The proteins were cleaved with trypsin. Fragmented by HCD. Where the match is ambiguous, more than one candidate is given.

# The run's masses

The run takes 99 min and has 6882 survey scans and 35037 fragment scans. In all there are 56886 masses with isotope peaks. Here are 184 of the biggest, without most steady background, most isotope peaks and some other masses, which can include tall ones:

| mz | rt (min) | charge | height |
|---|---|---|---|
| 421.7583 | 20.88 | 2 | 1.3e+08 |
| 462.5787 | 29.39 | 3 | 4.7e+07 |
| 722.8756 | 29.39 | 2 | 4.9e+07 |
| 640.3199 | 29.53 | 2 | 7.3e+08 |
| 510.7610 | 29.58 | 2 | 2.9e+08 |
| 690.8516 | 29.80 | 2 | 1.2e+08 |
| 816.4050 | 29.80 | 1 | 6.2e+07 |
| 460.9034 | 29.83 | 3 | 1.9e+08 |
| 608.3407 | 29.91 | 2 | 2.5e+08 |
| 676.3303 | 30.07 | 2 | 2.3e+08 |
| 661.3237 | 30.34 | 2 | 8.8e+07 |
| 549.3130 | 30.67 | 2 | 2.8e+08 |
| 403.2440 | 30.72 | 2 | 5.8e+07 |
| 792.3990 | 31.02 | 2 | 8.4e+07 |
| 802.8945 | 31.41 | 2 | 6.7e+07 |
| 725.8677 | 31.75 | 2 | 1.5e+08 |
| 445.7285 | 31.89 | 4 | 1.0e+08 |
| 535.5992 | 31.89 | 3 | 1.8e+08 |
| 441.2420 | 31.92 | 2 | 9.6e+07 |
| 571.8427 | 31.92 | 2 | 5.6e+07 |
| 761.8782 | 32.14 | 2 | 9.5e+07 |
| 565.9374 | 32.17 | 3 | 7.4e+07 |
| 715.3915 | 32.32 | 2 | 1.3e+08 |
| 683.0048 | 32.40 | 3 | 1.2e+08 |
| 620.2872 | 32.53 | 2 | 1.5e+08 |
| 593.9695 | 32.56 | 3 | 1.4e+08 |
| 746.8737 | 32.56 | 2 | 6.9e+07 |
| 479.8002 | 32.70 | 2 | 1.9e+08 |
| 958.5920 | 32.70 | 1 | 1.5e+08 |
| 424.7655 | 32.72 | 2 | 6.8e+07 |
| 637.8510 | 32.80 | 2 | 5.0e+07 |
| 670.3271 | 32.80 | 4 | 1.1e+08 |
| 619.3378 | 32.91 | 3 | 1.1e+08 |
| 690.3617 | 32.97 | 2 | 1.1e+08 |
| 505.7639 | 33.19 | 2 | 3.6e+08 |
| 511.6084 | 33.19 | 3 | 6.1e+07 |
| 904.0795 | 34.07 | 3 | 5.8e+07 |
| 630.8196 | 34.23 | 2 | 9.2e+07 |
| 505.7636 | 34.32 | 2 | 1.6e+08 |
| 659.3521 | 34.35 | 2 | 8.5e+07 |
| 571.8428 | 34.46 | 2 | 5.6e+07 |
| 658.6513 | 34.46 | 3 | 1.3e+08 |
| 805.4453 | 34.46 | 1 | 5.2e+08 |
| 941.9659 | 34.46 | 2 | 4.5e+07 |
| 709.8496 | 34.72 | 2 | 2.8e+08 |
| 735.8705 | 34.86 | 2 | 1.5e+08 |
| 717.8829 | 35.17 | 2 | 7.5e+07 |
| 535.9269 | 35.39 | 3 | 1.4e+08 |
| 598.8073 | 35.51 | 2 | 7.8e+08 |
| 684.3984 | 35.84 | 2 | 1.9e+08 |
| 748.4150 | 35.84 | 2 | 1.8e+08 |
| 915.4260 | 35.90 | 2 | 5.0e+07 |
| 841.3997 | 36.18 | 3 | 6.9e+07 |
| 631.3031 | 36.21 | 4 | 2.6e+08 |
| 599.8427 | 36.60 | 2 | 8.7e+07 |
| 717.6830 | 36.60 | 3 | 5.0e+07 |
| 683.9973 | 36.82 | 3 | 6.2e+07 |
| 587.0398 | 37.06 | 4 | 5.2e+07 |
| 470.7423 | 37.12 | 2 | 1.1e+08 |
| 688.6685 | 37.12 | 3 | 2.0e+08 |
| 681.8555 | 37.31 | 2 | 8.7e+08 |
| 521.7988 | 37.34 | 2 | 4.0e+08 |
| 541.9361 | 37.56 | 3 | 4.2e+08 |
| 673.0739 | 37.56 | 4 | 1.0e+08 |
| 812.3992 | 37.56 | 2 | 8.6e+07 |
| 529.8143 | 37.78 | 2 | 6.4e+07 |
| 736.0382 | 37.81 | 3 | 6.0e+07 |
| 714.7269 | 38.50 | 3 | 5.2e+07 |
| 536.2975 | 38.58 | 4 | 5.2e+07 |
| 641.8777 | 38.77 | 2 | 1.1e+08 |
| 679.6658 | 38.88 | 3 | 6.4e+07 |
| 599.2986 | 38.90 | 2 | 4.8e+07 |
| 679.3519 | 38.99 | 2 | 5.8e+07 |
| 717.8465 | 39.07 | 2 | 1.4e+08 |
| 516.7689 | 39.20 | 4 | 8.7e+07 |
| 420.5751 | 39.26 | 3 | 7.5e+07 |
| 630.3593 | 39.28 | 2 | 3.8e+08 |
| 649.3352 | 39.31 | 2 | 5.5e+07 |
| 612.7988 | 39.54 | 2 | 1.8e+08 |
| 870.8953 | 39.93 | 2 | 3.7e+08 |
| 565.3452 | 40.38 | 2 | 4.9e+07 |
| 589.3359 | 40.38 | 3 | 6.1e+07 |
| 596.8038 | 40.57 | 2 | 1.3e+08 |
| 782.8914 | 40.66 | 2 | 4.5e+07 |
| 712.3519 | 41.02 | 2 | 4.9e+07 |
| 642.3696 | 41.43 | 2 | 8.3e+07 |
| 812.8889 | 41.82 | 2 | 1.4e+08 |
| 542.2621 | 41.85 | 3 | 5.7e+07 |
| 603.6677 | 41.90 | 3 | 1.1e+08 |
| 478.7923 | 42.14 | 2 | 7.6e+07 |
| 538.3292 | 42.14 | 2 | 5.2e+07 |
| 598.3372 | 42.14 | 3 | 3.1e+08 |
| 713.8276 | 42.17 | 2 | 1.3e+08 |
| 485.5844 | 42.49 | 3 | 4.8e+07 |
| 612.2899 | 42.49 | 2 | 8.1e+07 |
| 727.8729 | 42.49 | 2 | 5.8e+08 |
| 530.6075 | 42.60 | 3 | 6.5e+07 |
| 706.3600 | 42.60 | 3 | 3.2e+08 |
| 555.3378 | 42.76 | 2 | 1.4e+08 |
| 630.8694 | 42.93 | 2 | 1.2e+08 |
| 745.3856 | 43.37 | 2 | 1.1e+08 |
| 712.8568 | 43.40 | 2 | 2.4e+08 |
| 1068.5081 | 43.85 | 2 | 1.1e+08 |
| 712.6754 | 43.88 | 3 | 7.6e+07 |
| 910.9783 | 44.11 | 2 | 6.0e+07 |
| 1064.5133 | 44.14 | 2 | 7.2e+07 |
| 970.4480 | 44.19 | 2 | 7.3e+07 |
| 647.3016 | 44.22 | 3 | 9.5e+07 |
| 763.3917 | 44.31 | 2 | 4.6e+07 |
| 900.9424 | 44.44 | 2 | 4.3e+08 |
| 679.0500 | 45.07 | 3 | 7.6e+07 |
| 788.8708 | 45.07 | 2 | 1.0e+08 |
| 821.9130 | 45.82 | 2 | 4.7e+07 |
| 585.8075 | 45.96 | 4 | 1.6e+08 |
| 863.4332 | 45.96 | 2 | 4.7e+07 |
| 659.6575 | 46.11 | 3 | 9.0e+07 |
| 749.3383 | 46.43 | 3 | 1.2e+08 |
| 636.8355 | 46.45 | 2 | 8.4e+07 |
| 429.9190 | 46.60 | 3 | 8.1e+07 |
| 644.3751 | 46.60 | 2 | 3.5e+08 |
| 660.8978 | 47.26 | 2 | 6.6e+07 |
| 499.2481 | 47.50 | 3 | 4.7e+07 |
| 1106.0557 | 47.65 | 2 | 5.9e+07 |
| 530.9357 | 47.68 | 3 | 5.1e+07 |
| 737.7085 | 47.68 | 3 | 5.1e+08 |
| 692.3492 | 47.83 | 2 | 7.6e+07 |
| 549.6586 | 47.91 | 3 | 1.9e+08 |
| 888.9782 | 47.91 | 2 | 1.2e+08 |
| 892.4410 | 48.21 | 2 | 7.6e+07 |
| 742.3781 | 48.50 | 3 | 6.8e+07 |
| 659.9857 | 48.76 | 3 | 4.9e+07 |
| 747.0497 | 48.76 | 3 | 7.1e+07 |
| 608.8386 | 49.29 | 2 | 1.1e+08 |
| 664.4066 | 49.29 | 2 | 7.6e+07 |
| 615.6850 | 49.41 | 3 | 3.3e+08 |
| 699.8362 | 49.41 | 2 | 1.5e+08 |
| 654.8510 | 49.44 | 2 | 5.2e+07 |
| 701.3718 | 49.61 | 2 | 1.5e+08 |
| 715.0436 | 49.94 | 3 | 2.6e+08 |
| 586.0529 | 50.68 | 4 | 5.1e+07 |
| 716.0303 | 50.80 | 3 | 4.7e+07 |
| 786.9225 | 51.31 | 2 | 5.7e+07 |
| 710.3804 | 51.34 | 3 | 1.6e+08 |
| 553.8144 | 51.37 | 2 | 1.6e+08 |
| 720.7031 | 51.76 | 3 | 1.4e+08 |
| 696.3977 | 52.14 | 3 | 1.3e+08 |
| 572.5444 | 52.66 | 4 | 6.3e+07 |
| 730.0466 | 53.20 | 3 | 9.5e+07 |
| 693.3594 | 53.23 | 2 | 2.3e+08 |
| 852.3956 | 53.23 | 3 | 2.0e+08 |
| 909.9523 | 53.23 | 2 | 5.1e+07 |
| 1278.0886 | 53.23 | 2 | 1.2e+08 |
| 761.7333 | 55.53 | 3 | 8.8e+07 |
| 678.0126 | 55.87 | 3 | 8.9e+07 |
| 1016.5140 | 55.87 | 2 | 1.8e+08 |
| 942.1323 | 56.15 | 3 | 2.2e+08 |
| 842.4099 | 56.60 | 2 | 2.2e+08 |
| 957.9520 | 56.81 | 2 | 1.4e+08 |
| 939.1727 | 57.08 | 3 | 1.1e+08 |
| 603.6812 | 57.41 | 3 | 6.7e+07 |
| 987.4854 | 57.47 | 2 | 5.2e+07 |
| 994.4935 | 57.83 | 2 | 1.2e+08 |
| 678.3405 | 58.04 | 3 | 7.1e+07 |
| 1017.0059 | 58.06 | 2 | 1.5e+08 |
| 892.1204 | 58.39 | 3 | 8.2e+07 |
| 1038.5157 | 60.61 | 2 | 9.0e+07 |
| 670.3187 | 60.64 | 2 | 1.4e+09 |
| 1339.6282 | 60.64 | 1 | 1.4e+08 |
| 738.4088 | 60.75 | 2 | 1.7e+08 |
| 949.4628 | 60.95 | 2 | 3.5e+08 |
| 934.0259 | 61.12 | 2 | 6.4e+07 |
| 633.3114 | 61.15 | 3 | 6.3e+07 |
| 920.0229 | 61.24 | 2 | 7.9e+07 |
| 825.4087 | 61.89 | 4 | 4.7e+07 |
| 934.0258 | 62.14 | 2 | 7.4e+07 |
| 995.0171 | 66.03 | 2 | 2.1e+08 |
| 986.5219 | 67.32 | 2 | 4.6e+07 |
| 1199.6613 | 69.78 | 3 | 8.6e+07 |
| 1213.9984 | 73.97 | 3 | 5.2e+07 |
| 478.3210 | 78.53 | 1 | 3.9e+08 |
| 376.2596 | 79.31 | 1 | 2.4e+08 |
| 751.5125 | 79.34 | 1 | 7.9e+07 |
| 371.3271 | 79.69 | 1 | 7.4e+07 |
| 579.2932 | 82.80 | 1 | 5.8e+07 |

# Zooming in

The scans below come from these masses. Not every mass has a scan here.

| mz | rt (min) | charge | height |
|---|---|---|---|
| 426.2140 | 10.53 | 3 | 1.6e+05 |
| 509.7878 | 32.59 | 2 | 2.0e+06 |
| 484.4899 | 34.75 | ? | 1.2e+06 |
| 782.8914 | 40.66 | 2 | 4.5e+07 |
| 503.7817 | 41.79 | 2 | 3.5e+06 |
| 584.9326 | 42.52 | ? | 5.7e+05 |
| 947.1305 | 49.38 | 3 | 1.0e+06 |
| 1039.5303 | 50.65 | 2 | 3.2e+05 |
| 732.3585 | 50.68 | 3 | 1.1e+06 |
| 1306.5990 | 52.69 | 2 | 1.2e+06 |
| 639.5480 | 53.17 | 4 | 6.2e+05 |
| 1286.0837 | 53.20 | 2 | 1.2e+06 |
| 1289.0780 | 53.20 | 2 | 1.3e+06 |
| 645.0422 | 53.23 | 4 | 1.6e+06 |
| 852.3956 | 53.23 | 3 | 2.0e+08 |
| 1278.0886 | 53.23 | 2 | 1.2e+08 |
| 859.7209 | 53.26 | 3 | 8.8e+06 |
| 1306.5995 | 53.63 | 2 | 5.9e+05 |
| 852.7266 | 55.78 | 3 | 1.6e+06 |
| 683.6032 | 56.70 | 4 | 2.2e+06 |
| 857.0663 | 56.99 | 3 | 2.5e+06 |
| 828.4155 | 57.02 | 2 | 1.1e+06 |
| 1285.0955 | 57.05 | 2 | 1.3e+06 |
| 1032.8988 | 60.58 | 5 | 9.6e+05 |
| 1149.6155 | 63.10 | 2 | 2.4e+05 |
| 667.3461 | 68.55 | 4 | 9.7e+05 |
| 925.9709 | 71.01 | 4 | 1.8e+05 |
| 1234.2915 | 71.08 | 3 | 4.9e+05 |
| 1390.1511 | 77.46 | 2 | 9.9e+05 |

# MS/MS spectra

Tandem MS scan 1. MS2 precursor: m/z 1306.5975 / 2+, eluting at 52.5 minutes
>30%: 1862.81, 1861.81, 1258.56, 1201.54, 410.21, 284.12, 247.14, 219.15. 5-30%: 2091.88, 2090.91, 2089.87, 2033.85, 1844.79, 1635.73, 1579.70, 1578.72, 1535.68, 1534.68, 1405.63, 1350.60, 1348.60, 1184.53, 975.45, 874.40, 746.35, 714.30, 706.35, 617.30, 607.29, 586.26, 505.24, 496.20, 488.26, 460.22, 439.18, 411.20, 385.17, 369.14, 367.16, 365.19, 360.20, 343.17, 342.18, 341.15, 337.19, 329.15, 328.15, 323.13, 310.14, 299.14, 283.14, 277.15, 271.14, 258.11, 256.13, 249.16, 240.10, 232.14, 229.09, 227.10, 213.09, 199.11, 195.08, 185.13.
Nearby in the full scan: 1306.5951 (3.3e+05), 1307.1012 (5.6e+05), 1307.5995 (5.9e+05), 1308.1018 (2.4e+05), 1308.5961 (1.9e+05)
Best hit: VFYLGGNPETE(+57.02)FPETQEEQQGR (confidence 0.70); something else (confidence 0.30)
Peak identities:
m/z 199.11: PE-CO internal
m/z 219.15: a2
m/z 227.10: PE internal
m/z 229.09: GGN internal
m/z 232.14: y2
m/z 240.10: QE-H2O internal
m/z 247.14: b2
m/z 249.16: YL-CO internal
m/z 258.11: QE internal
m/z 277.15: YL internal
m/z 310.14: PET-H2O internal
m/z 323.13: NPE-H2O internal
m/z 328.15: PET internal
m/z 341.15: NPE internal
m/z 342.18: LGGN internal
m/z 343.17: y3-NH3
m/z 360.20: y3
m/z 410.21: b3
m/z 488.26: y4
m/z 617.30: y5
m/z 714.30: PETQEE internal
m/z 746.35: y6
m/z 874.40: y7
m/z 975.45: y8
m/z 1184.53: y10-NH3
m/z 1201.54: y10
m/z 1348.60: y11
m/z 1534.68: y12
m/z 1535.68: y12 iso1
m/z 1635.73: y13
m/z 1844.79: y15-NH3
m/z 1861.81: y15
m/z 1862.81: y15 iso1
m/z 2089.87: y18

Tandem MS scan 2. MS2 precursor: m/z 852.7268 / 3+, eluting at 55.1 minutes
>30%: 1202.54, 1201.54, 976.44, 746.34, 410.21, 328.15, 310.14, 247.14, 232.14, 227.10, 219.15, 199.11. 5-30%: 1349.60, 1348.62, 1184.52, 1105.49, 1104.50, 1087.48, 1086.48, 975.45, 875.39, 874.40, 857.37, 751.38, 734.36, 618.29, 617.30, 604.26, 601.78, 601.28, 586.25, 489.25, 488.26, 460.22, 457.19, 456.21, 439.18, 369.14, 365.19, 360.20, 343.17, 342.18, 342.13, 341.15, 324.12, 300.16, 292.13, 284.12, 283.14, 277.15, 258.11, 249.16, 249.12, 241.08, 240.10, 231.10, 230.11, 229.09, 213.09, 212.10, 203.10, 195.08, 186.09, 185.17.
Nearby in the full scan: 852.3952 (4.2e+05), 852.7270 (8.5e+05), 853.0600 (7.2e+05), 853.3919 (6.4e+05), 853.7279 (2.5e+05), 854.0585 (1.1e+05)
Best hit: VFYLGGNPETEFPETQEEQQGR with an M+1 precursor (confidence 0.90)
Peak identities:
m/z 186.09: QG internal
m/z 199.11: PE-CO internal
m/z 203.10: ET-CO internal
m/z 212.10: NP internal
m/z 213.09: ET-H2O internal
m/z 219.15: a2
m/z 227.10: PE internal
m/z 229.09: GGN internal
m/z 230.11: TQ internal
m/z 231.10: ET internal
m/z 232.14: y2
m/z 240.10: QE-H2O internal
m/z 247.14: b2
m/z 249.16: YL-CO internal
m/z 258.11: QE internal
m/z 277.15: YL internal
m/z 310.14: PET-H2O internal
m/z 328.15: PET internal
m/z 341.15: NPE internal
m/z 342.18: LGGN internal
m/z 343.17: y3-NH3
m/z 360.20: y3
m/z 410.21: b3
m/z 456.21: PETQ internal
m/z 457.19: PETE internal
m/z 488.26: y4
m/z 601.28: y10++
m/z 601.78: y10++ iso1
m/z 604.26: PETEF internal
m/z 617.30: y5
m/z 734.36: b7-NH3
m/z 746.34: y6
m/z 751.38: b7
m/z 857.37: y7-NH3
m/z 874.40: y7
m/z 975.45: y8
m/z 1086.48: y9-H2O
m/z 1087.48: y9-NH3
m/z 1104.50: y9
m/z 1184.52: y10-NH3
m/z 1201.54: y10
m/z 1202.54: y10 iso1
m/z 1348.62: y11

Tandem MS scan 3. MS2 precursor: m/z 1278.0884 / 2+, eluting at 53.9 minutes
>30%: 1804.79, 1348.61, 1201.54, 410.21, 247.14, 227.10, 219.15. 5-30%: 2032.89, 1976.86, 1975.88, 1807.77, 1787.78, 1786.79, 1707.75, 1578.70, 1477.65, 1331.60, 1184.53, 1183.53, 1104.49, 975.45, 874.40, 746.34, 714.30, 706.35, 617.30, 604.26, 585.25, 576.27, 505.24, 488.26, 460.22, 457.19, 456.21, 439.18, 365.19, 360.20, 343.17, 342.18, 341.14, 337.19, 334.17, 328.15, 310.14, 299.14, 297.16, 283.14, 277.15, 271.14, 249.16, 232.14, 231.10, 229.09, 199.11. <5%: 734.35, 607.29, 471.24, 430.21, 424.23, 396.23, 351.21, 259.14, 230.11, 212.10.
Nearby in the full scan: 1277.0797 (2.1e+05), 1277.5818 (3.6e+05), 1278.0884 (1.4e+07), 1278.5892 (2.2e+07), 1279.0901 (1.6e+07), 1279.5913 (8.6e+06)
Best hit: VFYLGGNPETEFPETQEEQQGR (confidence 0.99)
Peak identities:
m/z 199.11: PE-CO internal
m/z 212.10: NP internal
m/z 219.15: a2
m/z 227.10: PE internal
m/z 229.09: GGN internal
m/z 230.11: TQ internal
m/z 231.10: ET internal
m/z 232.14: y2
m/z 247.14: b2
m/z 249.16: YL-CO internal
m/z 277.15: YL internal
m/z 310.14: PET-H2O internal
m/z 328.15: PET internal
m/z 334.17: YLG internal
m/z 341.14: NPE internal
m/z 342.18: LGGN internal
m/z 343.17: y3-NH3
m/z 360.20: y3
m/z 410.21: b3
m/z 424.23: FYL internal
m/z 456.21: PETQ internal
m/z 457.19: PETE internal
m/z 488.26: y4
m/z 585.25: PETQE internal
m/z 617.30: y5
m/z 714.30: PETQEE internal
m/z 734.35: b7-NH3
m/z 746.34: y6
m/z 874.40: y7
m/z 975.45: y8
m/z 1104.49: y9
m/z 1183.53: y10-H2O
m/z 1184.53: y10-NH3
m/z 1201.54: y10
m/z 1348.61: y11
m/z 1477.65: y12
m/z 1578.70: y13
m/z 1707.75: y14
m/z 1786.79: y15-H2O
m/z 1787.78: y15-NH3
m/z 1804.79: y15
m/z 2032.89: y18

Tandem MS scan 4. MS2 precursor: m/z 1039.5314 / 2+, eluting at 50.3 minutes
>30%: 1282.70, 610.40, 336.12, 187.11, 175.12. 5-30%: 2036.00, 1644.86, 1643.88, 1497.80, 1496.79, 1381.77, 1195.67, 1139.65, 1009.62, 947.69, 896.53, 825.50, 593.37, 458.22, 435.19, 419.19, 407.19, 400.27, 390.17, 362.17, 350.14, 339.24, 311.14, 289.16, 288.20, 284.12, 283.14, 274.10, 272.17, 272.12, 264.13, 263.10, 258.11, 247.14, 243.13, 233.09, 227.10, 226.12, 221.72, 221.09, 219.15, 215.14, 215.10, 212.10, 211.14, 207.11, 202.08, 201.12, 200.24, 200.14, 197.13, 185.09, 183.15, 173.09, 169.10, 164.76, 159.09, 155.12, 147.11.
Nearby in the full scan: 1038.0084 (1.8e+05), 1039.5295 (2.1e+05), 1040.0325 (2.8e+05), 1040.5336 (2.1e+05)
Best hit: YGDVFDVSGELASQPIKPR (confidence 0.99)
Peak identities:
m/z 169.10: VS-H2O internal
m/z 175.12: y1
m/z 183.15: PI-CO internal
m/z 187.11: VS internal
m/z 211.14: PI internal
m/z 215.10: DV internal
m/z 215.14: EL-CO internal
m/z 219.15: VF-CO internal
m/z 221.09: b2
m/z 226.12: QP internal
m/z 243.13: EL internal
m/z 247.14: VF internal
m/z 263.10: FD internal
m/z 272.12: GDV internal
m/z 272.17: y2
m/z 274.10: SGE internal
m/z 336.12: b3
m/z 339.24: PIK internal
m/z 362.17: DVF internal
m/z 400.27: y3
m/z 407.19: a4
m/z 419.19: GDVF internal
m/z 435.19: b4
m/z 593.37: y5-NH3
m/z 610.40: y5
m/z 825.50: y7
m/z 896.53: y8
m/z 1009.62: y9
m/z 1195.67: y11
m/z 1282.70: y12
m/z 1381.77: y13
m/z 1496.79: y14
m/z 1497.80: y14 iso1
m/z 1643.88: y15

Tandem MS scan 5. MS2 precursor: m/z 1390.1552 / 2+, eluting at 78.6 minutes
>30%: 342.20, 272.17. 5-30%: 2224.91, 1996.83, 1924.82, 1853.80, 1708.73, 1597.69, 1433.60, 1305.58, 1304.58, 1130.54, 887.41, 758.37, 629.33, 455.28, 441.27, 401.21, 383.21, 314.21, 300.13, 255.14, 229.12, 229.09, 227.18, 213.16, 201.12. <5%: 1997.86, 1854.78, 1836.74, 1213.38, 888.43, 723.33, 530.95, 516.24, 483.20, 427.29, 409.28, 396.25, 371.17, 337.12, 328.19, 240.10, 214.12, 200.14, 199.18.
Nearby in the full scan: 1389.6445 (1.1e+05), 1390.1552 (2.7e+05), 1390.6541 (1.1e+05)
Best hit: not identified

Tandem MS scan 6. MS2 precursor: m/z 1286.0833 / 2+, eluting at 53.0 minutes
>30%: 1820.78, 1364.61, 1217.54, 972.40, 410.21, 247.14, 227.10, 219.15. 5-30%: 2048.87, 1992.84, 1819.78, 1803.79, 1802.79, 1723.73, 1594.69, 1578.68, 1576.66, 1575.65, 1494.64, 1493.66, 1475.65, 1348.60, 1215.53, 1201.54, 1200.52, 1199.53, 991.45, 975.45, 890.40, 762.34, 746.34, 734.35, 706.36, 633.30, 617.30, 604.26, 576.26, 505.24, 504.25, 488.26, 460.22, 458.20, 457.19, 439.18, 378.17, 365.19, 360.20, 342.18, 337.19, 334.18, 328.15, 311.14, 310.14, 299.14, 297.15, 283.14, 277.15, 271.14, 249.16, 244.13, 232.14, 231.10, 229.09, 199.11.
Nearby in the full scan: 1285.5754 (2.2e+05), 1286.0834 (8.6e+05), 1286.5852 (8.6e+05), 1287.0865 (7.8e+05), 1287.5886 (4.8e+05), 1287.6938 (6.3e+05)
Best hit: unknown

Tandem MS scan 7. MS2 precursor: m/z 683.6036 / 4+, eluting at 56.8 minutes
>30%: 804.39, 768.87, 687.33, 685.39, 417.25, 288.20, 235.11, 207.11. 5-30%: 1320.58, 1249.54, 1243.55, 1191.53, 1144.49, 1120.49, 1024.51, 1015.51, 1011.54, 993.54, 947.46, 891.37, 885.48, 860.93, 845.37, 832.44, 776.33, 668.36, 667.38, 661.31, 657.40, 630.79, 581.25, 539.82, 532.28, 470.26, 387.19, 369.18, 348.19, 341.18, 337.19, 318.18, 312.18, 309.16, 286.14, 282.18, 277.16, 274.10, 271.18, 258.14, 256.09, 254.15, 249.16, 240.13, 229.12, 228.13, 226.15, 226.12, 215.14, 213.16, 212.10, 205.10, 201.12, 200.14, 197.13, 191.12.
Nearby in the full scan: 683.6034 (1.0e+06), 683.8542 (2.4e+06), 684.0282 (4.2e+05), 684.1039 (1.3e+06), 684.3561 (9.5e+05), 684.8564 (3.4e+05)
Best hit: GDTIK(+57.02)LPAGTIAYLVNRDDEDELR (confidence 0.70); something else (confidence 0.30)
Peak identities:
m/z 197.13: TI-H2O internal
m/z 207.11: AY-CO internal
m/z 213.16: LV internal
m/z 215.14: TI internal
m/z 226.12: PAG internal
m/z 235.11: AY internal
m/z 249.16: YL-CO internal
m/z 256.09: b3-H2O
m/z 271.18: y2-NH3
m/z 274.10: b3
m/z 277.16: YL internal
m/z 282.18: LPA internal
m/z 288.20: y2
m/z 348.19: IAY internal
m/z 369.18: b4-H2O
m/z 387.19: b4
m/z 417.25: y3
m/z 532.28: y4
m/z 581.25: y9++
m/z 630.79: y10++
m/z 657.40: a6
m/z 661.31: y5
m/z 667.38: b6-H2O
m/z 668.36: b6-NH3
m/z 685.39: b6
m/z 687.33: y11++
m/z 768.87: y12++
m/z 776.33: y6
m/z 804.39: y13++
m/z 860.93: y14++
m/z 891.37: y7
m/z 993.54: b10-H2O
m/z 1011.54: b10
m/z 1015.51: y18-NH3++
m/z 1144.49: y9-NH3
m/z 1243.55: y10-NH3

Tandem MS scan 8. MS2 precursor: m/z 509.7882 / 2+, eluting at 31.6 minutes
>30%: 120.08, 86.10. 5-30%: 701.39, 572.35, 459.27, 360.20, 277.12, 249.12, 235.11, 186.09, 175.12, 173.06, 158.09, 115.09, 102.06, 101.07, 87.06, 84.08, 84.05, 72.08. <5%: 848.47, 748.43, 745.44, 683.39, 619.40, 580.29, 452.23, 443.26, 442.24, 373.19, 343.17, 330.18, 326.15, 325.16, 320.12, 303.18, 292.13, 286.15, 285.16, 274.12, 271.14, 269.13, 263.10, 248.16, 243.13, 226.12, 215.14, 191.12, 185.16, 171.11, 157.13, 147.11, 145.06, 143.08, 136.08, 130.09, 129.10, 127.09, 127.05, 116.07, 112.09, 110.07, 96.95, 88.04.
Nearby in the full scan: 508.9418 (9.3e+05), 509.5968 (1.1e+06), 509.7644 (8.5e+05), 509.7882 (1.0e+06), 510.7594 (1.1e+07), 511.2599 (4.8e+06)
Best hit: AAQEALLFR (confidence 0.95)
Peak identities:
m/z 84.05: immonium E-H2O
m/z 86.10: immonium L/I
m/z 101.07: immonium Q
m/z 102.06: immonium E
m/z 112.09: immonium R-NH3
m/z 115.09: a2
m/z 120.08: immonium F
m/z 143.08: b2
m/z 158.09: y1-NH3
m/z 175.12: y1
m/z 271.14: b3
m/z 619.40: y5
m/z 748.43: y6
Probable co-eluting peptide: GDFELVGQR (2+, m/z 510.76): b2 173.06, y2 303.18, b3 320.12, y3 360.20, y4 459.27, y5 572.35, y6 701.39, y7 848.47

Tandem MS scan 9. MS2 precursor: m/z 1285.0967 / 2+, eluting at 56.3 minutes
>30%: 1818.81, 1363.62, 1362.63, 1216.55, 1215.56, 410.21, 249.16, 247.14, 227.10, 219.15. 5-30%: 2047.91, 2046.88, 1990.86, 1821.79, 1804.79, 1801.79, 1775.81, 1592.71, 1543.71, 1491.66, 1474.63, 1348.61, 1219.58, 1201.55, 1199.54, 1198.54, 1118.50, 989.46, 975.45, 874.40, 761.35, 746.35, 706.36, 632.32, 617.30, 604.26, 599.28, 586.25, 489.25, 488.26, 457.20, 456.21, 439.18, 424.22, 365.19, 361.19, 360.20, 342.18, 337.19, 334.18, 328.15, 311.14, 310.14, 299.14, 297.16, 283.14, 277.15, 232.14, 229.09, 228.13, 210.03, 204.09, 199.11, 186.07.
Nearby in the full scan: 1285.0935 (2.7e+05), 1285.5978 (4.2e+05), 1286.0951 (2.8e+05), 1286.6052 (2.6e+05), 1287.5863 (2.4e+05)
Against scan 3, the neutral mass is about 14.02 Da heavier. Recurring here: that scan's b3, y2, y3, y4, y5, y6, y7 and y8. Moved by the same mass: scan 3's y9 to 1118.50, y10 to 1215.56, y11 to 1362.63, y12 to 1491.66, y13 to 1592.71.
Best hit: VFYLGGNPETEFPE(+14.02)TQEEQQGR (confidence 0.85); something else (confidence 0.15)
Peak identities:
m/z 199.11: PE-CO internal
m/z 219.15: a2
m/z 227.10: PE internal
m/z 228.13: LGG internal
m/z 229.09: GGN internal
m/z 232.14: y2
m/z 247.14: b2
m/z 249.16: YL-CO internal
m/z 277.15: YL internal
m/z 283.14: FY-CO internal
m/z 310.14: PET-H2O internal
m/z 311.14: FY internal
m/z 328.15: PET internal
m/z 334.18: YLG internal
m/z 342.18: LGGN internal
m/z 360.20: y3
m/z 410.21: b3
m/z 424.22: FYL internal
m/z 457.20: PETE internal
m/z 488.26: y4
m/z 599.28: y5-H2O
m/z 604.26: PETEF internal
m/z 617.30: y5
m/z 746.35: y6
m/z 874.40: y7
m/z 975.45: y8
m/z 1118.50: y9
m/z 1198.54: y10-NH3
m/z 1199.54: y10-NH3 iso1
m/z 1215.56: y10
m/z 1216.55: y10 iso1
m/z 1362.63: y11
m/z 1474.63: y12-NH3
m/z 1491.66: y12
m/z 1592.71: y13
m/z 1801.79: y15-NH3
m/z 1818.81: y15
m/z 2046.88: y18

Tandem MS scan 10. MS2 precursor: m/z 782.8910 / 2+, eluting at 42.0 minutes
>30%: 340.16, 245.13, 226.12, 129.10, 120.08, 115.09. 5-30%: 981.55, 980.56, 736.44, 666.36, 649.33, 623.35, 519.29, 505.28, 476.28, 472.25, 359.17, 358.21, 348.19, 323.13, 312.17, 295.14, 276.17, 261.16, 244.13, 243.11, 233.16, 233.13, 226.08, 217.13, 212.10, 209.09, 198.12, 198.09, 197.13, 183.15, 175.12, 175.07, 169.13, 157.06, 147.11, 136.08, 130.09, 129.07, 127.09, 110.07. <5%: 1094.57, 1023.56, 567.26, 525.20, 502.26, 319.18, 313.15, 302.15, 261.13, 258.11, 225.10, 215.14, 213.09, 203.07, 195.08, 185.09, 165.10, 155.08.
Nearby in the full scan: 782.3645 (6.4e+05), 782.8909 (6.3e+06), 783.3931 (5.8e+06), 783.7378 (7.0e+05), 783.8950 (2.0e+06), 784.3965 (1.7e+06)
Best hit: (+43.01)-SDPQNPFIFKSNK (confidence 0.40); SDPQNPFIFK(+43.01)SNK (confidence 0.10); something else (confidence 0.50)
Too few site-determining ions to place the modification firmly.
Peak identities (first sequence):
m/z 120.08: immonium F
m/z 129.10: y1-H2O
m/z 130.09: y1-NH3
m/z 147.11: y1
m/z 244.13: y2-NH3
m/z 261.16: y2
m/z 348.19: y3
m/z 476.28: y4
m/z 623.35: y5
m/z 736.44: y6
m/z 980.56: y8

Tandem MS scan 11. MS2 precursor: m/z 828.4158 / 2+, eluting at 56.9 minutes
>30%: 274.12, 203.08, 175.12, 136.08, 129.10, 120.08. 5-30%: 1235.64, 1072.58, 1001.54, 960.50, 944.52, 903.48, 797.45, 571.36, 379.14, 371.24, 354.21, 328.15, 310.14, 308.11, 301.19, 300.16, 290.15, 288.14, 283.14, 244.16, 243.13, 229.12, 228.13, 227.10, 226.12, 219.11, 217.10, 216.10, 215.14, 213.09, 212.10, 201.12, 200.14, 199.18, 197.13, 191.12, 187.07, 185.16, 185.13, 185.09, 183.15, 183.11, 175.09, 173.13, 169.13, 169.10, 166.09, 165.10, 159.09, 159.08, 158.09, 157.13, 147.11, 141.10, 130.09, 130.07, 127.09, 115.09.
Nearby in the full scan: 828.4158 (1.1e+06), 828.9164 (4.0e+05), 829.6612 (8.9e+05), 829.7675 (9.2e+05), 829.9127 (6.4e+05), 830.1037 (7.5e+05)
Best hit: MAAFYAGFPETVPVR (confidence 0.99)
Peak identities:
m/z 120.08: immonium F
m/z 136.08: immonium Y
m/z 158.09: y1-NH3
m/z 169.13: VP-CO internal
m/z 173.13: TV-CO internal
m/z 175.09: a2
m/z 175.12: y1
m/z 183.11: TV-H2O internal
m/z 191.12: AF-CO internal
m/z 197.13: VP internal
m/z 201.12: TV internal
m/z 203.08: b2
m/z 219.11: AF internal
m/z 227.10: PE internal
m/z 274.12: b3
m/z 290.15: AAF internal
m/z 310.14: PET-H2O internal
m/z 328.15: PET internal
m/z 354.21: y3-NH3
m/z 371.24: y3
m/z 571.36: y5
m/z 797.45: y7
m/z 944.52: y8
m/z 1001.54: y9
m/z 1072.58: y10
m/z 1235.64: y11

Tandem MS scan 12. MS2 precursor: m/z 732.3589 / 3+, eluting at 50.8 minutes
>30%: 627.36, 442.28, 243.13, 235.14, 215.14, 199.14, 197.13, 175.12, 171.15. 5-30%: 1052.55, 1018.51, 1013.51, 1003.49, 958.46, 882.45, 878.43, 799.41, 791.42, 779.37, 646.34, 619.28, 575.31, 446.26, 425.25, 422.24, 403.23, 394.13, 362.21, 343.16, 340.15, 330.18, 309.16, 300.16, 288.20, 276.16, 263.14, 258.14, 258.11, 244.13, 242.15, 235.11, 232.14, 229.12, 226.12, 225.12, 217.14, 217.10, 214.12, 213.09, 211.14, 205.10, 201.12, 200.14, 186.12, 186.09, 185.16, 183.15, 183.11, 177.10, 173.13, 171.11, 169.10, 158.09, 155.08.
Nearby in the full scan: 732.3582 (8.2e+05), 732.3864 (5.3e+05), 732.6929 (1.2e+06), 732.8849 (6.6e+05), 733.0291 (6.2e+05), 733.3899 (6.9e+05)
Best hit: ELIGPAM(+15.99)YFGLM(+57.02)GDGQPIGR (confidence 0.15); (+57.02)-ELIGPAMYFGLM(+15.99)GDGQPIGR (confidence 0.10); (+57.02)-ELIGPAM(+15.99)YFGLMGDGQPIGR (confidence 0.05); something else (confidence 0.70)
Too few site-determining ions to place the modification firmly.
Peak identities (first sequence):
m/z 158.09: y1-NH3
m/z 175.12: y1
m/z 215.14: a2
m/z 225.12: b2-H2O
m/z 226.12: GPA internal
m/z 232.14: y2
m/z 243.13: b2
m/z 425.25: y4-NH3
m/z 442.28: y4
m/z 627.36: y6
m/z 799.41: y8

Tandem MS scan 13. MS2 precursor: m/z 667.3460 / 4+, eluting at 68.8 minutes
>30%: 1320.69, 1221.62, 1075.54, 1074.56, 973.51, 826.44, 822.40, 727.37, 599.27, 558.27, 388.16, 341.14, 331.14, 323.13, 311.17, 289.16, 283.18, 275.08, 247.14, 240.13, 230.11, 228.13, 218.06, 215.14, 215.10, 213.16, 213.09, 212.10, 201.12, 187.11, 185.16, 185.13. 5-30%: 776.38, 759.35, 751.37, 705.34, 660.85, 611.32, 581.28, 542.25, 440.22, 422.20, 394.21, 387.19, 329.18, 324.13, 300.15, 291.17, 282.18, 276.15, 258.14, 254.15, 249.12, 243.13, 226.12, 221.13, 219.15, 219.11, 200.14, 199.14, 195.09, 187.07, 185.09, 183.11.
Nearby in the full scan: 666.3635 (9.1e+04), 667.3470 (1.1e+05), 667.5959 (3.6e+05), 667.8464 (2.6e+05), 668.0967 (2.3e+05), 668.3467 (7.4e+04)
Best hit: AVC(+57.02)NLFALEGATVVFTFVKGHEEK (confidence 0.99)
Peak identities:
m/z 212.10: GAT-H2O internal
m/z 230.11: GAT internal
m/z 258.14: y2-H2O
m/z 276.15: y2
m/z 300.15: LEG internal
m/z 324.13: GHE internal
m/z 329.18: GATV internal
m/z 331.14: b3
m/z 387.19: y3-H2O
m/z 388.16: C(+57.02)NL internal
m/z 542.25: y4
m/z 558.27: b5
m/z 599.27: y5
m/z 611.32: y10++
m/z 660.85: y11++
m/z 705.34: b6
m/z 727.37: y6
m/z 759.35: b7-NH3
m/z 776.38: b7
m/z 826.44: y7
m/z 973.51: y8
m/z 1074.56: y9
m/z 1221.62: y10
m/z 1320.69: y11

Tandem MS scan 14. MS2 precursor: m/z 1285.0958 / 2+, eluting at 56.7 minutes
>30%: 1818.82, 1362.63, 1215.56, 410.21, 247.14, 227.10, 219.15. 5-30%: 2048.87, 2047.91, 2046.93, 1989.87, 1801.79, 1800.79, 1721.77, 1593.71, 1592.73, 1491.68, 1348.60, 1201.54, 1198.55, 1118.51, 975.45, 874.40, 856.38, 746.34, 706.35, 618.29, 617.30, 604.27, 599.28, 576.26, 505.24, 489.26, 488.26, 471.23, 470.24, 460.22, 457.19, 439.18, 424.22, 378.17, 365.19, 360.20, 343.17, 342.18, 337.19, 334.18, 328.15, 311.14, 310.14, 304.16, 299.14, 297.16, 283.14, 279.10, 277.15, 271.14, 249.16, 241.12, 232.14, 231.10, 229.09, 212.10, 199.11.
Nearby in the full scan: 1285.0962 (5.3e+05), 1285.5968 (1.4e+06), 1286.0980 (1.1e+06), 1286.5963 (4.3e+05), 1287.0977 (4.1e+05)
The same precursor as scan 9 and at about the same time. Recurring here: that scan's y7, y8, y9, y10, y11, y12, y13 and y15.
Best hit: VFYLGGNPETEFPE(+14.02)TQEEQQGR (confidence 0.90)
Peak identities:
m/z 199.11: PE-CO internal
m/z 212.10: NP internal
m/z 219.15: a2
m/z 227.10: PE internal
m/z 229.09: GGN internal
m/z 231.10: ET internal
m/z 232.14: y2
m/z 241.12: PE(+14.02) internal
m/z 247.14: b2
m/z 249.16: YL-CO internal
m/z 277.15: YL internal
m/z 283.14: FY-CO internal
m/z 310.14: PET-H2O internal
m/z 311.14: FY internal
m/z 328.15: PET internal
m/z 334.18: YLG internal
m/z 342.18: LGGN internal
m/z 343.17: y3-NH3
m/z 360.20: y3
m/z 378.17: TEF internal
m/z 410.21: b3
m/z 424.22: FYL internal
m/z 457.19: PETE internal
m/z 471.23: y4-NH3
m/z 488.26: y4
m/z 604.27: PETEF internal
m/z 617.30: y5
m/z 746.34: y6
m/z 856.38: y7-H2O
m/z 874.40: y7
m/z 975.45: y8
m/z 1118.51: y9
m/z 1198.55: y10-NH3
m/z 1215.56: y10
m/z 1362.63: y11
m/z 1491.68: y12
m/z 1592.73: y13
m/z 1721.77: y14
m/z 1800.79: y15-H2O
m/z 1801.79: y15-NH3
m/z 1818.82: y15
m/z 1989.87: y17
m/z 2046.93: y18

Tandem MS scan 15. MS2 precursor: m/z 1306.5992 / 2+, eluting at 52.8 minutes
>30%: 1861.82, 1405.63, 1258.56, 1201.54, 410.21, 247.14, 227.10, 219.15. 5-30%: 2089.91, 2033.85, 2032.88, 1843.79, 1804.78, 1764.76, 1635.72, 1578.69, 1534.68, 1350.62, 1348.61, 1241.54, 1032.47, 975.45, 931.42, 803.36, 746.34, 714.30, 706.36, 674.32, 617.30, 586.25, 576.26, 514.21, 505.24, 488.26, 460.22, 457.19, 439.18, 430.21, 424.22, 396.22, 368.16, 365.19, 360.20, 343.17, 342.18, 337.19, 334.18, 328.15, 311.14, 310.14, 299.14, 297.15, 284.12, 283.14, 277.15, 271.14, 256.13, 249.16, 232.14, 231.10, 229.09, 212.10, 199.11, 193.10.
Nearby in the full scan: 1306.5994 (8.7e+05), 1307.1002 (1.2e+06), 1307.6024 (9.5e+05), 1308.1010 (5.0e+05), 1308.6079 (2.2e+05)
Best hit: VFYLGGNPETEFPETQE(+57.02)EQQGR (confidence 0.35); VFYLGGNPETEFPETQEE(+57.02)QQGR (confidence 0.20); VFYLGGNPETEFPE(+57.02)TQEEQQGR (confidence 0.15); something else (confidence 0.30)
Too few site-determining ions to place the modification firmly.
Peak identities (first sequence):
m/z 199.11: PE-CO internal
m/z 212.10: NP internal
m/z 219.15: a2
m/z 227.10: PE internal
m/z 229.09: GGN internal
m/z 231.10: ET internal
m/z 232.14: y2
m/z 247.14: b2
m/z 249.16: YL-CO internal
m/z 277.15: YL internal
m/z 283.14: FY-CO internal
m/z 310.14: PET-H2O internal
m/z 311.14: FY internal
m/z 328.15: PET internal
m/z 334.18: YLG internal
m/z 342.18: LGGN internal
m/z 343.17: y3-NH3
m/z 360.20: y3
m/z 410.21: b3
m/z 424.22: FYL internal
m/z 457.19: PETE internal
m/z 488.26: y4
m/z 617.30: y5
m/z 803.36: y6
m/z 931.42: y7
m/z 1032.47: y8
m/z 1241.54: y10-NH3
m/z 1258.56: y10
m/z 1405.63: y11
m/z 1534.68: y12
m/z 1635.72: y13
m/z 1764.76: y14
m/z 1843.79: y15-H2O
m/z 1861.82: y15
m/z 2032.88: y17
m/z 2089.91: y18

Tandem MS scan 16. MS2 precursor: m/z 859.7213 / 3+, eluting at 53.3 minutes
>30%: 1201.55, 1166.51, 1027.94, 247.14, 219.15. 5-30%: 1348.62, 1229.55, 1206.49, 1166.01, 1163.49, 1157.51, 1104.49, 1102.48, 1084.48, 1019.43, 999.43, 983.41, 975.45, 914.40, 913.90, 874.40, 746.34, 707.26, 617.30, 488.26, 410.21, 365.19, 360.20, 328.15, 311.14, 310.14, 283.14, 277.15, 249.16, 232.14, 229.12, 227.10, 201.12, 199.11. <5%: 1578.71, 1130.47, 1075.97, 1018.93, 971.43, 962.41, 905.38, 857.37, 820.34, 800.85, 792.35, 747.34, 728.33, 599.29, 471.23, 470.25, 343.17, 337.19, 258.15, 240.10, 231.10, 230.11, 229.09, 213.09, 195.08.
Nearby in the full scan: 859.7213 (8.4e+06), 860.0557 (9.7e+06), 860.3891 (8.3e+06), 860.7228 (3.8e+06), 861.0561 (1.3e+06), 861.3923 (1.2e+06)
Compared with scan 3, the neutral mass is about 21.98 Da heavier. The peaks in common include that scan's y4, y5, y6, y7, y8, y9, y10 and y11.
Best hit: VFYLGGNPETEFPETQEEQQGR and a sodium ion in place of a proton (+21.982 Da), position not fixed by the fragments (confidence 0.90)
Peak identities:
m/z 199.11: PE-CO internal
m/z 213.09: ET-H2O internal
m/z 219.15: a2
m/z 227.10: PE internal
m/z 229.09: GGN internal
m/z 230.11: TQ internal
m/z 231.10: ET internal
m/z 232.14: y2
m/z 247.14: b2
m/z 249.16: YL-CO internal
m/z 277.15: YL internal
m/z 283.14: FY-CO internal
m/z 310.14: PET-H2O internal
m/z 311.14: FY internal
m/z 328.15: PET internal
m/z 343.17: y3-NH3
m/z 360.20: y3
m/z 410.21: b3
m/z 470.25: y4-H2O
m/z 471.23: y4-NH3
m/z 488.26: y4
m/z 599.29: y5-H2O
m/z 617.30: y5
m/z 728.33: y6-H2O
m/z 746.34: y6
m/z 800.85: y13++
m/z 857.37: y7-NH3
m/z 874.40: y7
m/z 905.38: y15-NH3++
m/z 913.90: y15++
m/z 914.40: y15++ iso1
m/z 962.41: y16-NH3++
m/z 975.45: y8
m/z 999.43: y17++
m/z 1018.93: y18-H2O++
m/z 1019.43: y18-NH3++
m/z 1027.94: y18++
m/z 1075.97: y19-NH3++
m/z 1084.48: y19++
m/z 1104.49: y9
m/z 1157.51: y20-NH3++
m/z 1166.01: y20++
m/z 1166.51: y20++ iso1
m/z 1201.55: y10
m/z 1229.55: b11
m/z 1348.62: y11

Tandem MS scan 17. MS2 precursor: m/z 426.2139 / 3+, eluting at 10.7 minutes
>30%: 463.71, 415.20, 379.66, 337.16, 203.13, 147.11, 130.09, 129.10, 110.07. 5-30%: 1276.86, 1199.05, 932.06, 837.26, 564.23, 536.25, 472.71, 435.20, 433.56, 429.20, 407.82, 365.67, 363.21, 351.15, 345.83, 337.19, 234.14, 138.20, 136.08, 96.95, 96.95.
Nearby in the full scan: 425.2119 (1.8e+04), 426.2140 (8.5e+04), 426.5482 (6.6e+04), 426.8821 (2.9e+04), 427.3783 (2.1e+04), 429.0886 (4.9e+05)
Best hit: YRDEHGVSVSK (confidence 0.99)
Peak identities:
m/z 110.07: immonium H
m/z 129.10: y1-H2O
m/z 130.09: y1-NH3
m/z 136.08: immonium Y
m/z 147.11: y1
m/z 234.14: y2
m/z 351.15: b5++
m/z 379.66: b6++
m/z 429.20: b7++
m/z 435.20: b3
m/z 463.71: b8-H2O++
m/z 472.71: b8++

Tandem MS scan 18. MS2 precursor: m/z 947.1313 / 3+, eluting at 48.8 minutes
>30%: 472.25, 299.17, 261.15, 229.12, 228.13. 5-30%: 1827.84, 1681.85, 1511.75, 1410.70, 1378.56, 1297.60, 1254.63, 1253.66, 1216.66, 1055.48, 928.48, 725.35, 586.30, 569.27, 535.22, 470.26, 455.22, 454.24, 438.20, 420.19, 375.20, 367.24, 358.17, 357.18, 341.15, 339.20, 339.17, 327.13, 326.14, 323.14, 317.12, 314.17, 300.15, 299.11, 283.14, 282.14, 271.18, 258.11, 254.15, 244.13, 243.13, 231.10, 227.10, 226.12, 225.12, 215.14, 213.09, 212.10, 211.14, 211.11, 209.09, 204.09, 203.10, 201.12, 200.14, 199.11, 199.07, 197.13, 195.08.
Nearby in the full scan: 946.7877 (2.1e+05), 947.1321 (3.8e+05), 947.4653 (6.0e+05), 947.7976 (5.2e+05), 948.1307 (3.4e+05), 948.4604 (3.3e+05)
Best hit: LNALEPDNRIESEGGLIETW(+15.99)NPNNK (confidence 0.30); something else (confidence 0.70)
Peak identities:
m/z 199.11: EP-CO internal
m/z 200.14: a2
m/z 203.10: ET-CO internal
m/z 209.09: EP-H2O internal
m/z 211.11: b2-NH3
m/z 212.10: NP internal
m/z 213.09: PD internal
m/z 227.10: EP internal
m/z 228.13: b2
m/z 231.10: ET internal
m/z 244.13: y2-NH3
m/z 261.15: y2
m/z 271.18: a3
m/z 282.14: b3-NH3
m/z 299.17: b3
m/z 314.17: ALE internal
m/z 317.12: W(+15.99)N internal
m/z 327.13: PDN internal
m/z 357.18: EGGL internal
m/z 358.17: y3-NH3
m/z 375.20: y3
m/z 454.24: y4-H2O
m/z 455.22: y4-NH3
m/z 472.25: y4
m/z 569.27: y5-NH3
m/z 586.30: y5
m/z 725.35: PDNRIE internal

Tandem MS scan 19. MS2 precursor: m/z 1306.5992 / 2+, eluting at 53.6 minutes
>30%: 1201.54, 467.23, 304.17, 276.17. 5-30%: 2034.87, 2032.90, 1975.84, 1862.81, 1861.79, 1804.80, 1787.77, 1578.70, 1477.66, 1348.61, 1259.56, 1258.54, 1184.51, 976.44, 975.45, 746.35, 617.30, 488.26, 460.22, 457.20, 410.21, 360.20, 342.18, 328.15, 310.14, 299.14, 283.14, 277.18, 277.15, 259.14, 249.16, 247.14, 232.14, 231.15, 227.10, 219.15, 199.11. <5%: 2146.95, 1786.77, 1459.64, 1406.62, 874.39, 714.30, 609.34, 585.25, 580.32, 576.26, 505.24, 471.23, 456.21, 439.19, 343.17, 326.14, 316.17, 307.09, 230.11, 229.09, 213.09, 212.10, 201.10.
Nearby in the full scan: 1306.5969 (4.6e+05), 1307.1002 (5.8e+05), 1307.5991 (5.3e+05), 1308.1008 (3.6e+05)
Against scan 3, this peptide measures about 57.02 Da heavier. The peaks in common include scan 3's y7, y8, y10, y11, y12, y13, y15 and y18. Shifted by that mass: that scan's b2 to 304.17, b3 to 467.23.
Best hit: (+57.02)-VFYLGGNPETEFPETQEEQQGR (confidence 0.70); something else (confidence 0.30)
Peak identities:
m/z 199.11: PE-CO internal
m/z 212.10: NP internal
m/z 227.10: PE internal
m/z 229.09: GGN internal
m/z 230.11: TQ internal
m/z 232.14: y2
m/z 276.17: a2
m/z 304.17: b2
m/z 310.14: PET-H2O internal
m/z 326.14: GGNP internal
m/z 328.15: PET internal
m/z 342.18: LGGN internal
m/z 343.17: y3-NH3
m/z 360.20: y3
m/z 456.21: PETQ internal
m/z 457.20: PETE internal
m/z 467.23: b3
m/z 471.23: y4-NH3
m/z 488.26: y4
m/z 580.32: b4
m/z 585.25: PETQE internal
m/z 617.30: y5
m/z 746.35: y6
m/z 874.39: y7
m/z 975.45: y8
m/z 1184.51: y10-NH3
m/z 1201.54: y10
m/z 1348.61: y11
m/z 1459.64: y12-H2O
m/z 1477.66: y12
m/z 1578.70: y13
m/z 1786.77: y15-H2O
m/z 1787.77: y15-NH3
m/z 1804.80: y15
m/z 1975.84: y17
m/z 2032.90: y18

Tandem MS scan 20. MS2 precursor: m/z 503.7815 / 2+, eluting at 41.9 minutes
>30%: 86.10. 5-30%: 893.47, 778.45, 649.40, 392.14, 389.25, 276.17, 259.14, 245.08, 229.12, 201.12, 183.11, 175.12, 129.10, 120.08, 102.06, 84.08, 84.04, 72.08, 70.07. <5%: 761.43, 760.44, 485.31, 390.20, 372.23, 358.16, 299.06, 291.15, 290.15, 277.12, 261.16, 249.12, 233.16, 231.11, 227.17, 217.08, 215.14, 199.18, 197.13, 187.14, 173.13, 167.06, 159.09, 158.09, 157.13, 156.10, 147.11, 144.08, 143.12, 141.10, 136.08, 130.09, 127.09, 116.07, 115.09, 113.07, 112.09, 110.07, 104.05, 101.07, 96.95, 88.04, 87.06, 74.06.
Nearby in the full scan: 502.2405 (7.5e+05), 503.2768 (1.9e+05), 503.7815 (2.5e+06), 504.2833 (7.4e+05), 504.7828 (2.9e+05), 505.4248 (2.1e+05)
Best hit: LDEFLLTR (confidence 0.99)
Peak identities:
m/z 74.06: immonium T
m/z 84.04: immonium E-H2O
m/z 86.10: immonium L/I
m/z 88.04: immonium D
m/z 102.06: immonium E
m/z 112.09: immonium R-NH3
m/z 120.08: immonium F
m/z 158.09: y1-NH3
m/z 175.12: y1
m/z 187.14: LT-CO internal
m/z 197.13: LT-H2O internal
m/z 199.18: LL-CO internal
m/z 201.12: a2
m/z 215.14: LT internal
m/z 217.08: DE-CO internal
m/z 227.17: LL internal
m/z 229.12: b2
m/z 233.16: FL-CO internal
m/z 245.08: DE internal
m/z 249.12: EF-CO internal
m/z 259.14: y2-NH3
m/z 261.16: FL internal
m/z 276.17: y2
m/z 277.12: EF internal
m/z 358.16: b3
m/z 389.25: y3
m/z 390.20: EFL internal
m/z 392.14: DEF internal
m/z 485.31: y4-NH3
m/z 649.40: y5
m/z 760.44: y6-H2O
m/z 778.45: y6
m/z 893.47: y7

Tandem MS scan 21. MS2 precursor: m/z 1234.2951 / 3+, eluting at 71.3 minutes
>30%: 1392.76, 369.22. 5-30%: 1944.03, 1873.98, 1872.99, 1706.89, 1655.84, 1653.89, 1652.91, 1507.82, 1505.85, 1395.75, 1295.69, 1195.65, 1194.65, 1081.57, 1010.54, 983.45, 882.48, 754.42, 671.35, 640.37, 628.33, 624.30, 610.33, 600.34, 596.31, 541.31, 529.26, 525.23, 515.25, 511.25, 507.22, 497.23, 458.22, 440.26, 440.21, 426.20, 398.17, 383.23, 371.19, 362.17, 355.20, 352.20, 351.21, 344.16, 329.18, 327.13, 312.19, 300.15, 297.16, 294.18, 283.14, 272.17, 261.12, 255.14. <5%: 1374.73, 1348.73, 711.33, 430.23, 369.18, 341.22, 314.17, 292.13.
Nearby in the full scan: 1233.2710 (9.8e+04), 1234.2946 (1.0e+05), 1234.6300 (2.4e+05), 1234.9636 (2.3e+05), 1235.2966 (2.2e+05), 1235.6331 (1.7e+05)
Best hit: AVEASGIPYTYVSSNAFAGYFLPTLAQQNVTAPPR (confidence 0.99)
Peak identities:
m/z 255.14: y2-NH3
m/z 261.12: PY internal
m/z 272.17: y2
m/z 292.13: AGY internal
m/z 294.18: LPT-H2O internal
m/z 300.15: b3
m/z 312.19: LPT internal
m/z 329.18: ASGI internal
m/z 344.16: PYT-H2O internal
m/z 351.21: y3-H2O
m/z 352.20: y3-NH3
m/z 355.20: SGIP internal
m/z 362.17: PYT internal
m/z 369.22: y3
m/z 371.19: b4
m/z 383.23: PTLA internal
m/z 430.23: a5
m/z 440.21: b5-H2O
m/z 440.26: y4
m/z 458.22: b5
m/z 497.23: b6-H2O
m/z 515.25: b6
m/z 525.23: PYTY internal
m/z 541.31: y5
m/z 600.34: a7
m/z 610.33: b7-H2O
m/z 624.30: PYTYV internal
m/z 628.33: b7
m/z 640.37: y6
m/z 711.33: PYTYVS internal
m/z 754.42: y7
m/z 882.48: y8
m/z 1010.54: y9
m/z 1081.57: y10
m/z 1194.65: y11
m/z 1195.65: y11 iso1
m/z 1295.69: y12
m/z 1374.73: y13-H2O
m/z 1392.76: y13
m/z 1505.85: y14
m/z 1652.91: y15
m/z 1872.99: y17
m/z 1873.98: y17 iso1
m/z 1944.03: y18

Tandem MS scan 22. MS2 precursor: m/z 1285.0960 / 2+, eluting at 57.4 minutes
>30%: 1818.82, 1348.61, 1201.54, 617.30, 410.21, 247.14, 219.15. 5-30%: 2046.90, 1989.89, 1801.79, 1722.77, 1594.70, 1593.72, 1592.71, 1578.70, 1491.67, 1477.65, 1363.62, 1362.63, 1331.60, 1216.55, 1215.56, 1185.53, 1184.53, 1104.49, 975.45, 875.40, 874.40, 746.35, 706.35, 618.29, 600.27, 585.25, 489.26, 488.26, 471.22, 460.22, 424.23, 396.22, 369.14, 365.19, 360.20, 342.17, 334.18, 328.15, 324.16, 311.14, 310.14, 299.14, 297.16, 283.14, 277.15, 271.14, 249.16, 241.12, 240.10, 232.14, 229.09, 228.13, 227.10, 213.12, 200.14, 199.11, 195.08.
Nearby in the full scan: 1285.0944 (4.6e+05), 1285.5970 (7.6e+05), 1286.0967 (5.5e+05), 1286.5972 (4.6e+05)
The same precursor as scan 14. A modification may sit on another residue here, which would move the fragments between the two sites. Recurring here: scan 14's y4, y5, y6, y7, y8, y15, y17 and y18.
Best hit: VFYLGGNPE(+14.02)TEFPETQEEQQGR (confidence 0.70); VFYLGGNPETE(+14.02)FPETQEEQQGR (confidence 0.15)
Too few site-determining ions to place the modification firmly.
Peak identities (first sequence):
m/z 199.11: PE-CO internal
m/z 213.12: PE(+14.02)-CO internal
m/z 219.15: a2
m/z 227.10: PE internal
m/z 228.13: LGG internal
m/z 229.09: GGN internal
m/z 232.14: y2
m/z 241.12: PE(+14.02) internal
m/z 247.14: b2
m/z 249.16: YL-CO internal
m/z 277.15: YL internal
m/z 283.14: FY-CO internal
m/z 310.14: PET-H2O internal
m/z 311.14: FY internal
m/z 328.15: PET internal
m/z 334.18: YLG internal
m/z 360.20: y3
m/z 410.21: b3
m/z 424.23: FYL internal
m/z 488.26: y4
m/z 585.25: PETQE internal
m/z 600.27: y5-NH3
m/z 617.30: y5
m/z 746.35: y6
m/z 874.40: y7
m/z 975.45: y8
m/z 1104.49: y9
m/z 1184.53: y10-NH3
m/z 1185.53: y10-NH3 iso1
m/z 1201.54: y10
m/z 1331.60: y11-NH3
m/z 1348.61: y11
m/z 1477.65: y12
m/z 1578.70: y13
m/z 1801.79: y15-NH3
m/z 1818.82: y15
m/z 1989.89: y17
m/z 2046.90: y18

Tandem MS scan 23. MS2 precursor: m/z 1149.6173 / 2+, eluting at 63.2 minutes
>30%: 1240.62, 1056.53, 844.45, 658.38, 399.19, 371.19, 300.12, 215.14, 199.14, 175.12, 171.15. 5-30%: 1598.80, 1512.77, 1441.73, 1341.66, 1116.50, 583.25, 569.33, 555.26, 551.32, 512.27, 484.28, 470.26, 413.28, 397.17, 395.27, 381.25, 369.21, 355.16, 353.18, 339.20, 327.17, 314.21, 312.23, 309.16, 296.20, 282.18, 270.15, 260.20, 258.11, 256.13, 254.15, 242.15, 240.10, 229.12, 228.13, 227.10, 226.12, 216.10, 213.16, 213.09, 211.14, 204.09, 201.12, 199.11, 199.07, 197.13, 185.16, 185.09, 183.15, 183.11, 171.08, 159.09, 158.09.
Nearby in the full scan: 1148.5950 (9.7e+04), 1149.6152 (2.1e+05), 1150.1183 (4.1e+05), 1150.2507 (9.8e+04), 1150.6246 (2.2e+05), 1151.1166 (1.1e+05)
Best hit: VVITSSISAVTPSPDWPSDVIK (confidence 0.90)
Peak identities:
m/z 159.09: immonium W
m/z 171.15: a2
m/z 199.14: b2
m/z 260.20: y2
m/z 296.20: VIT-H2O internal
m/z 300.12: SPD internal
m/z 312.23: b3
m/z 314.21: VIT internal
m/z 369.21: AVTP internal
m/z 395.27: b4-H2O
m/z 397.17: PSPD internal
m/z 399.19: PSDV internal
m/z 413.28: b4
m/z 512.27: PSDVI internal
m/z 569.33: b6-H2O
m/z 583.25: PSPDW internal
m/z 658.38: y6
m/z 844.45: y7
m/z 1056.53: y9
m/z 1240.62: y11
m/z 1341.66: y12
m/z 1598.80: y15

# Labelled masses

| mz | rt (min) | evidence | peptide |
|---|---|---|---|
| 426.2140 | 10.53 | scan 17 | YRDEHGVSVSK |
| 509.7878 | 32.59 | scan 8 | AAQEALLFR |
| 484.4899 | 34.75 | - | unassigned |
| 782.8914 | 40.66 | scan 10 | (+43.01)-SDPQNPFIFKSNK (only a guess) |
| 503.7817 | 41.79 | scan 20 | LDEFLLTR |
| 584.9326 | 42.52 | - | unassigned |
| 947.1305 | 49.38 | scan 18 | LNALEPDNRIESEGGLIETW(+15.99)NPNNK (only a guess) |
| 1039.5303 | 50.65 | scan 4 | YGDVFDVSGELASQPIKPR |
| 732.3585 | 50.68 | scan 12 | ELIGPAM(+15.99)YFGLM(+57.02)GDGQPIGR (only a guess) |
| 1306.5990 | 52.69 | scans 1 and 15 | VFYLGGNPETE(+57.02)FPETQEEQQGR (uncertain) |
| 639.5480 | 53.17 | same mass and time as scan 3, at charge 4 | VFYLGGNPETEFPETQEEQQGR |
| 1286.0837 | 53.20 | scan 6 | unassigned |
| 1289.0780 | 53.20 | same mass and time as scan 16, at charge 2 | VFYLGGNPETEFPETQEEQQGR plus a sodium ion in place of a proton (+21.982 Da), site not determined |
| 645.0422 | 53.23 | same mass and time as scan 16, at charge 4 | VFYLGGNPETEFPETQEEQQGR with a sodium ion in place of a proton (+21.982 Da) (unlocalised) |
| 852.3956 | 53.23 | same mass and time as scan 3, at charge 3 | VFYLGGNPETEFPETQEEQQGR |
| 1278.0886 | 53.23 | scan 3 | VFYLGGNPETEFPETQEEQQGR |
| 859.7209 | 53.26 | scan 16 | VFYLGGNPETEFPETQEEQQGR and a sodium ion in place of a proton (+21.982 Da), position not fixed by the fragments |
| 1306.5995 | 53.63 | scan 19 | (+57.02)-VFYLGGNPETEFPETQEEQQGR (uncertain) |
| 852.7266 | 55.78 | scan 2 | VFYLGGNPETEFPETQEEQQGR with an M+1 precursor |
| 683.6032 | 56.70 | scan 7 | GDTIK(+57.02)LPAGTIAYLVNRDDEDELR (uncertain) |
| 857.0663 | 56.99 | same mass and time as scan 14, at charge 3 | VFYLGGNPETEFPE(+14.02)TQEEQQGR |
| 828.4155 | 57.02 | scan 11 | MAAFYAGFPETVPVR |
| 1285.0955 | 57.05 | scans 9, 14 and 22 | VFYLGGNPETEFPE(+14.02)TQEEQQGR |
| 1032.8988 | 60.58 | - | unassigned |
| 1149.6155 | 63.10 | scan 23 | VVITSSISAVTPSPDWPSDVIK |
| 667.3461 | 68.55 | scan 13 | AVC(+57.02)NLFALEGATVVFTFVKGHEEK |
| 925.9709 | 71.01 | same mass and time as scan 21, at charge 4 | AVEASGIPYTYVSSNAFAGYFLPTLAQQNVTAPPR |
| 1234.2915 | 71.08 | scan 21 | AVEASGIPYTYVSSNAFAGYFLPTLAQQNVTAPPR |
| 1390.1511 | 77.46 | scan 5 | unassigned |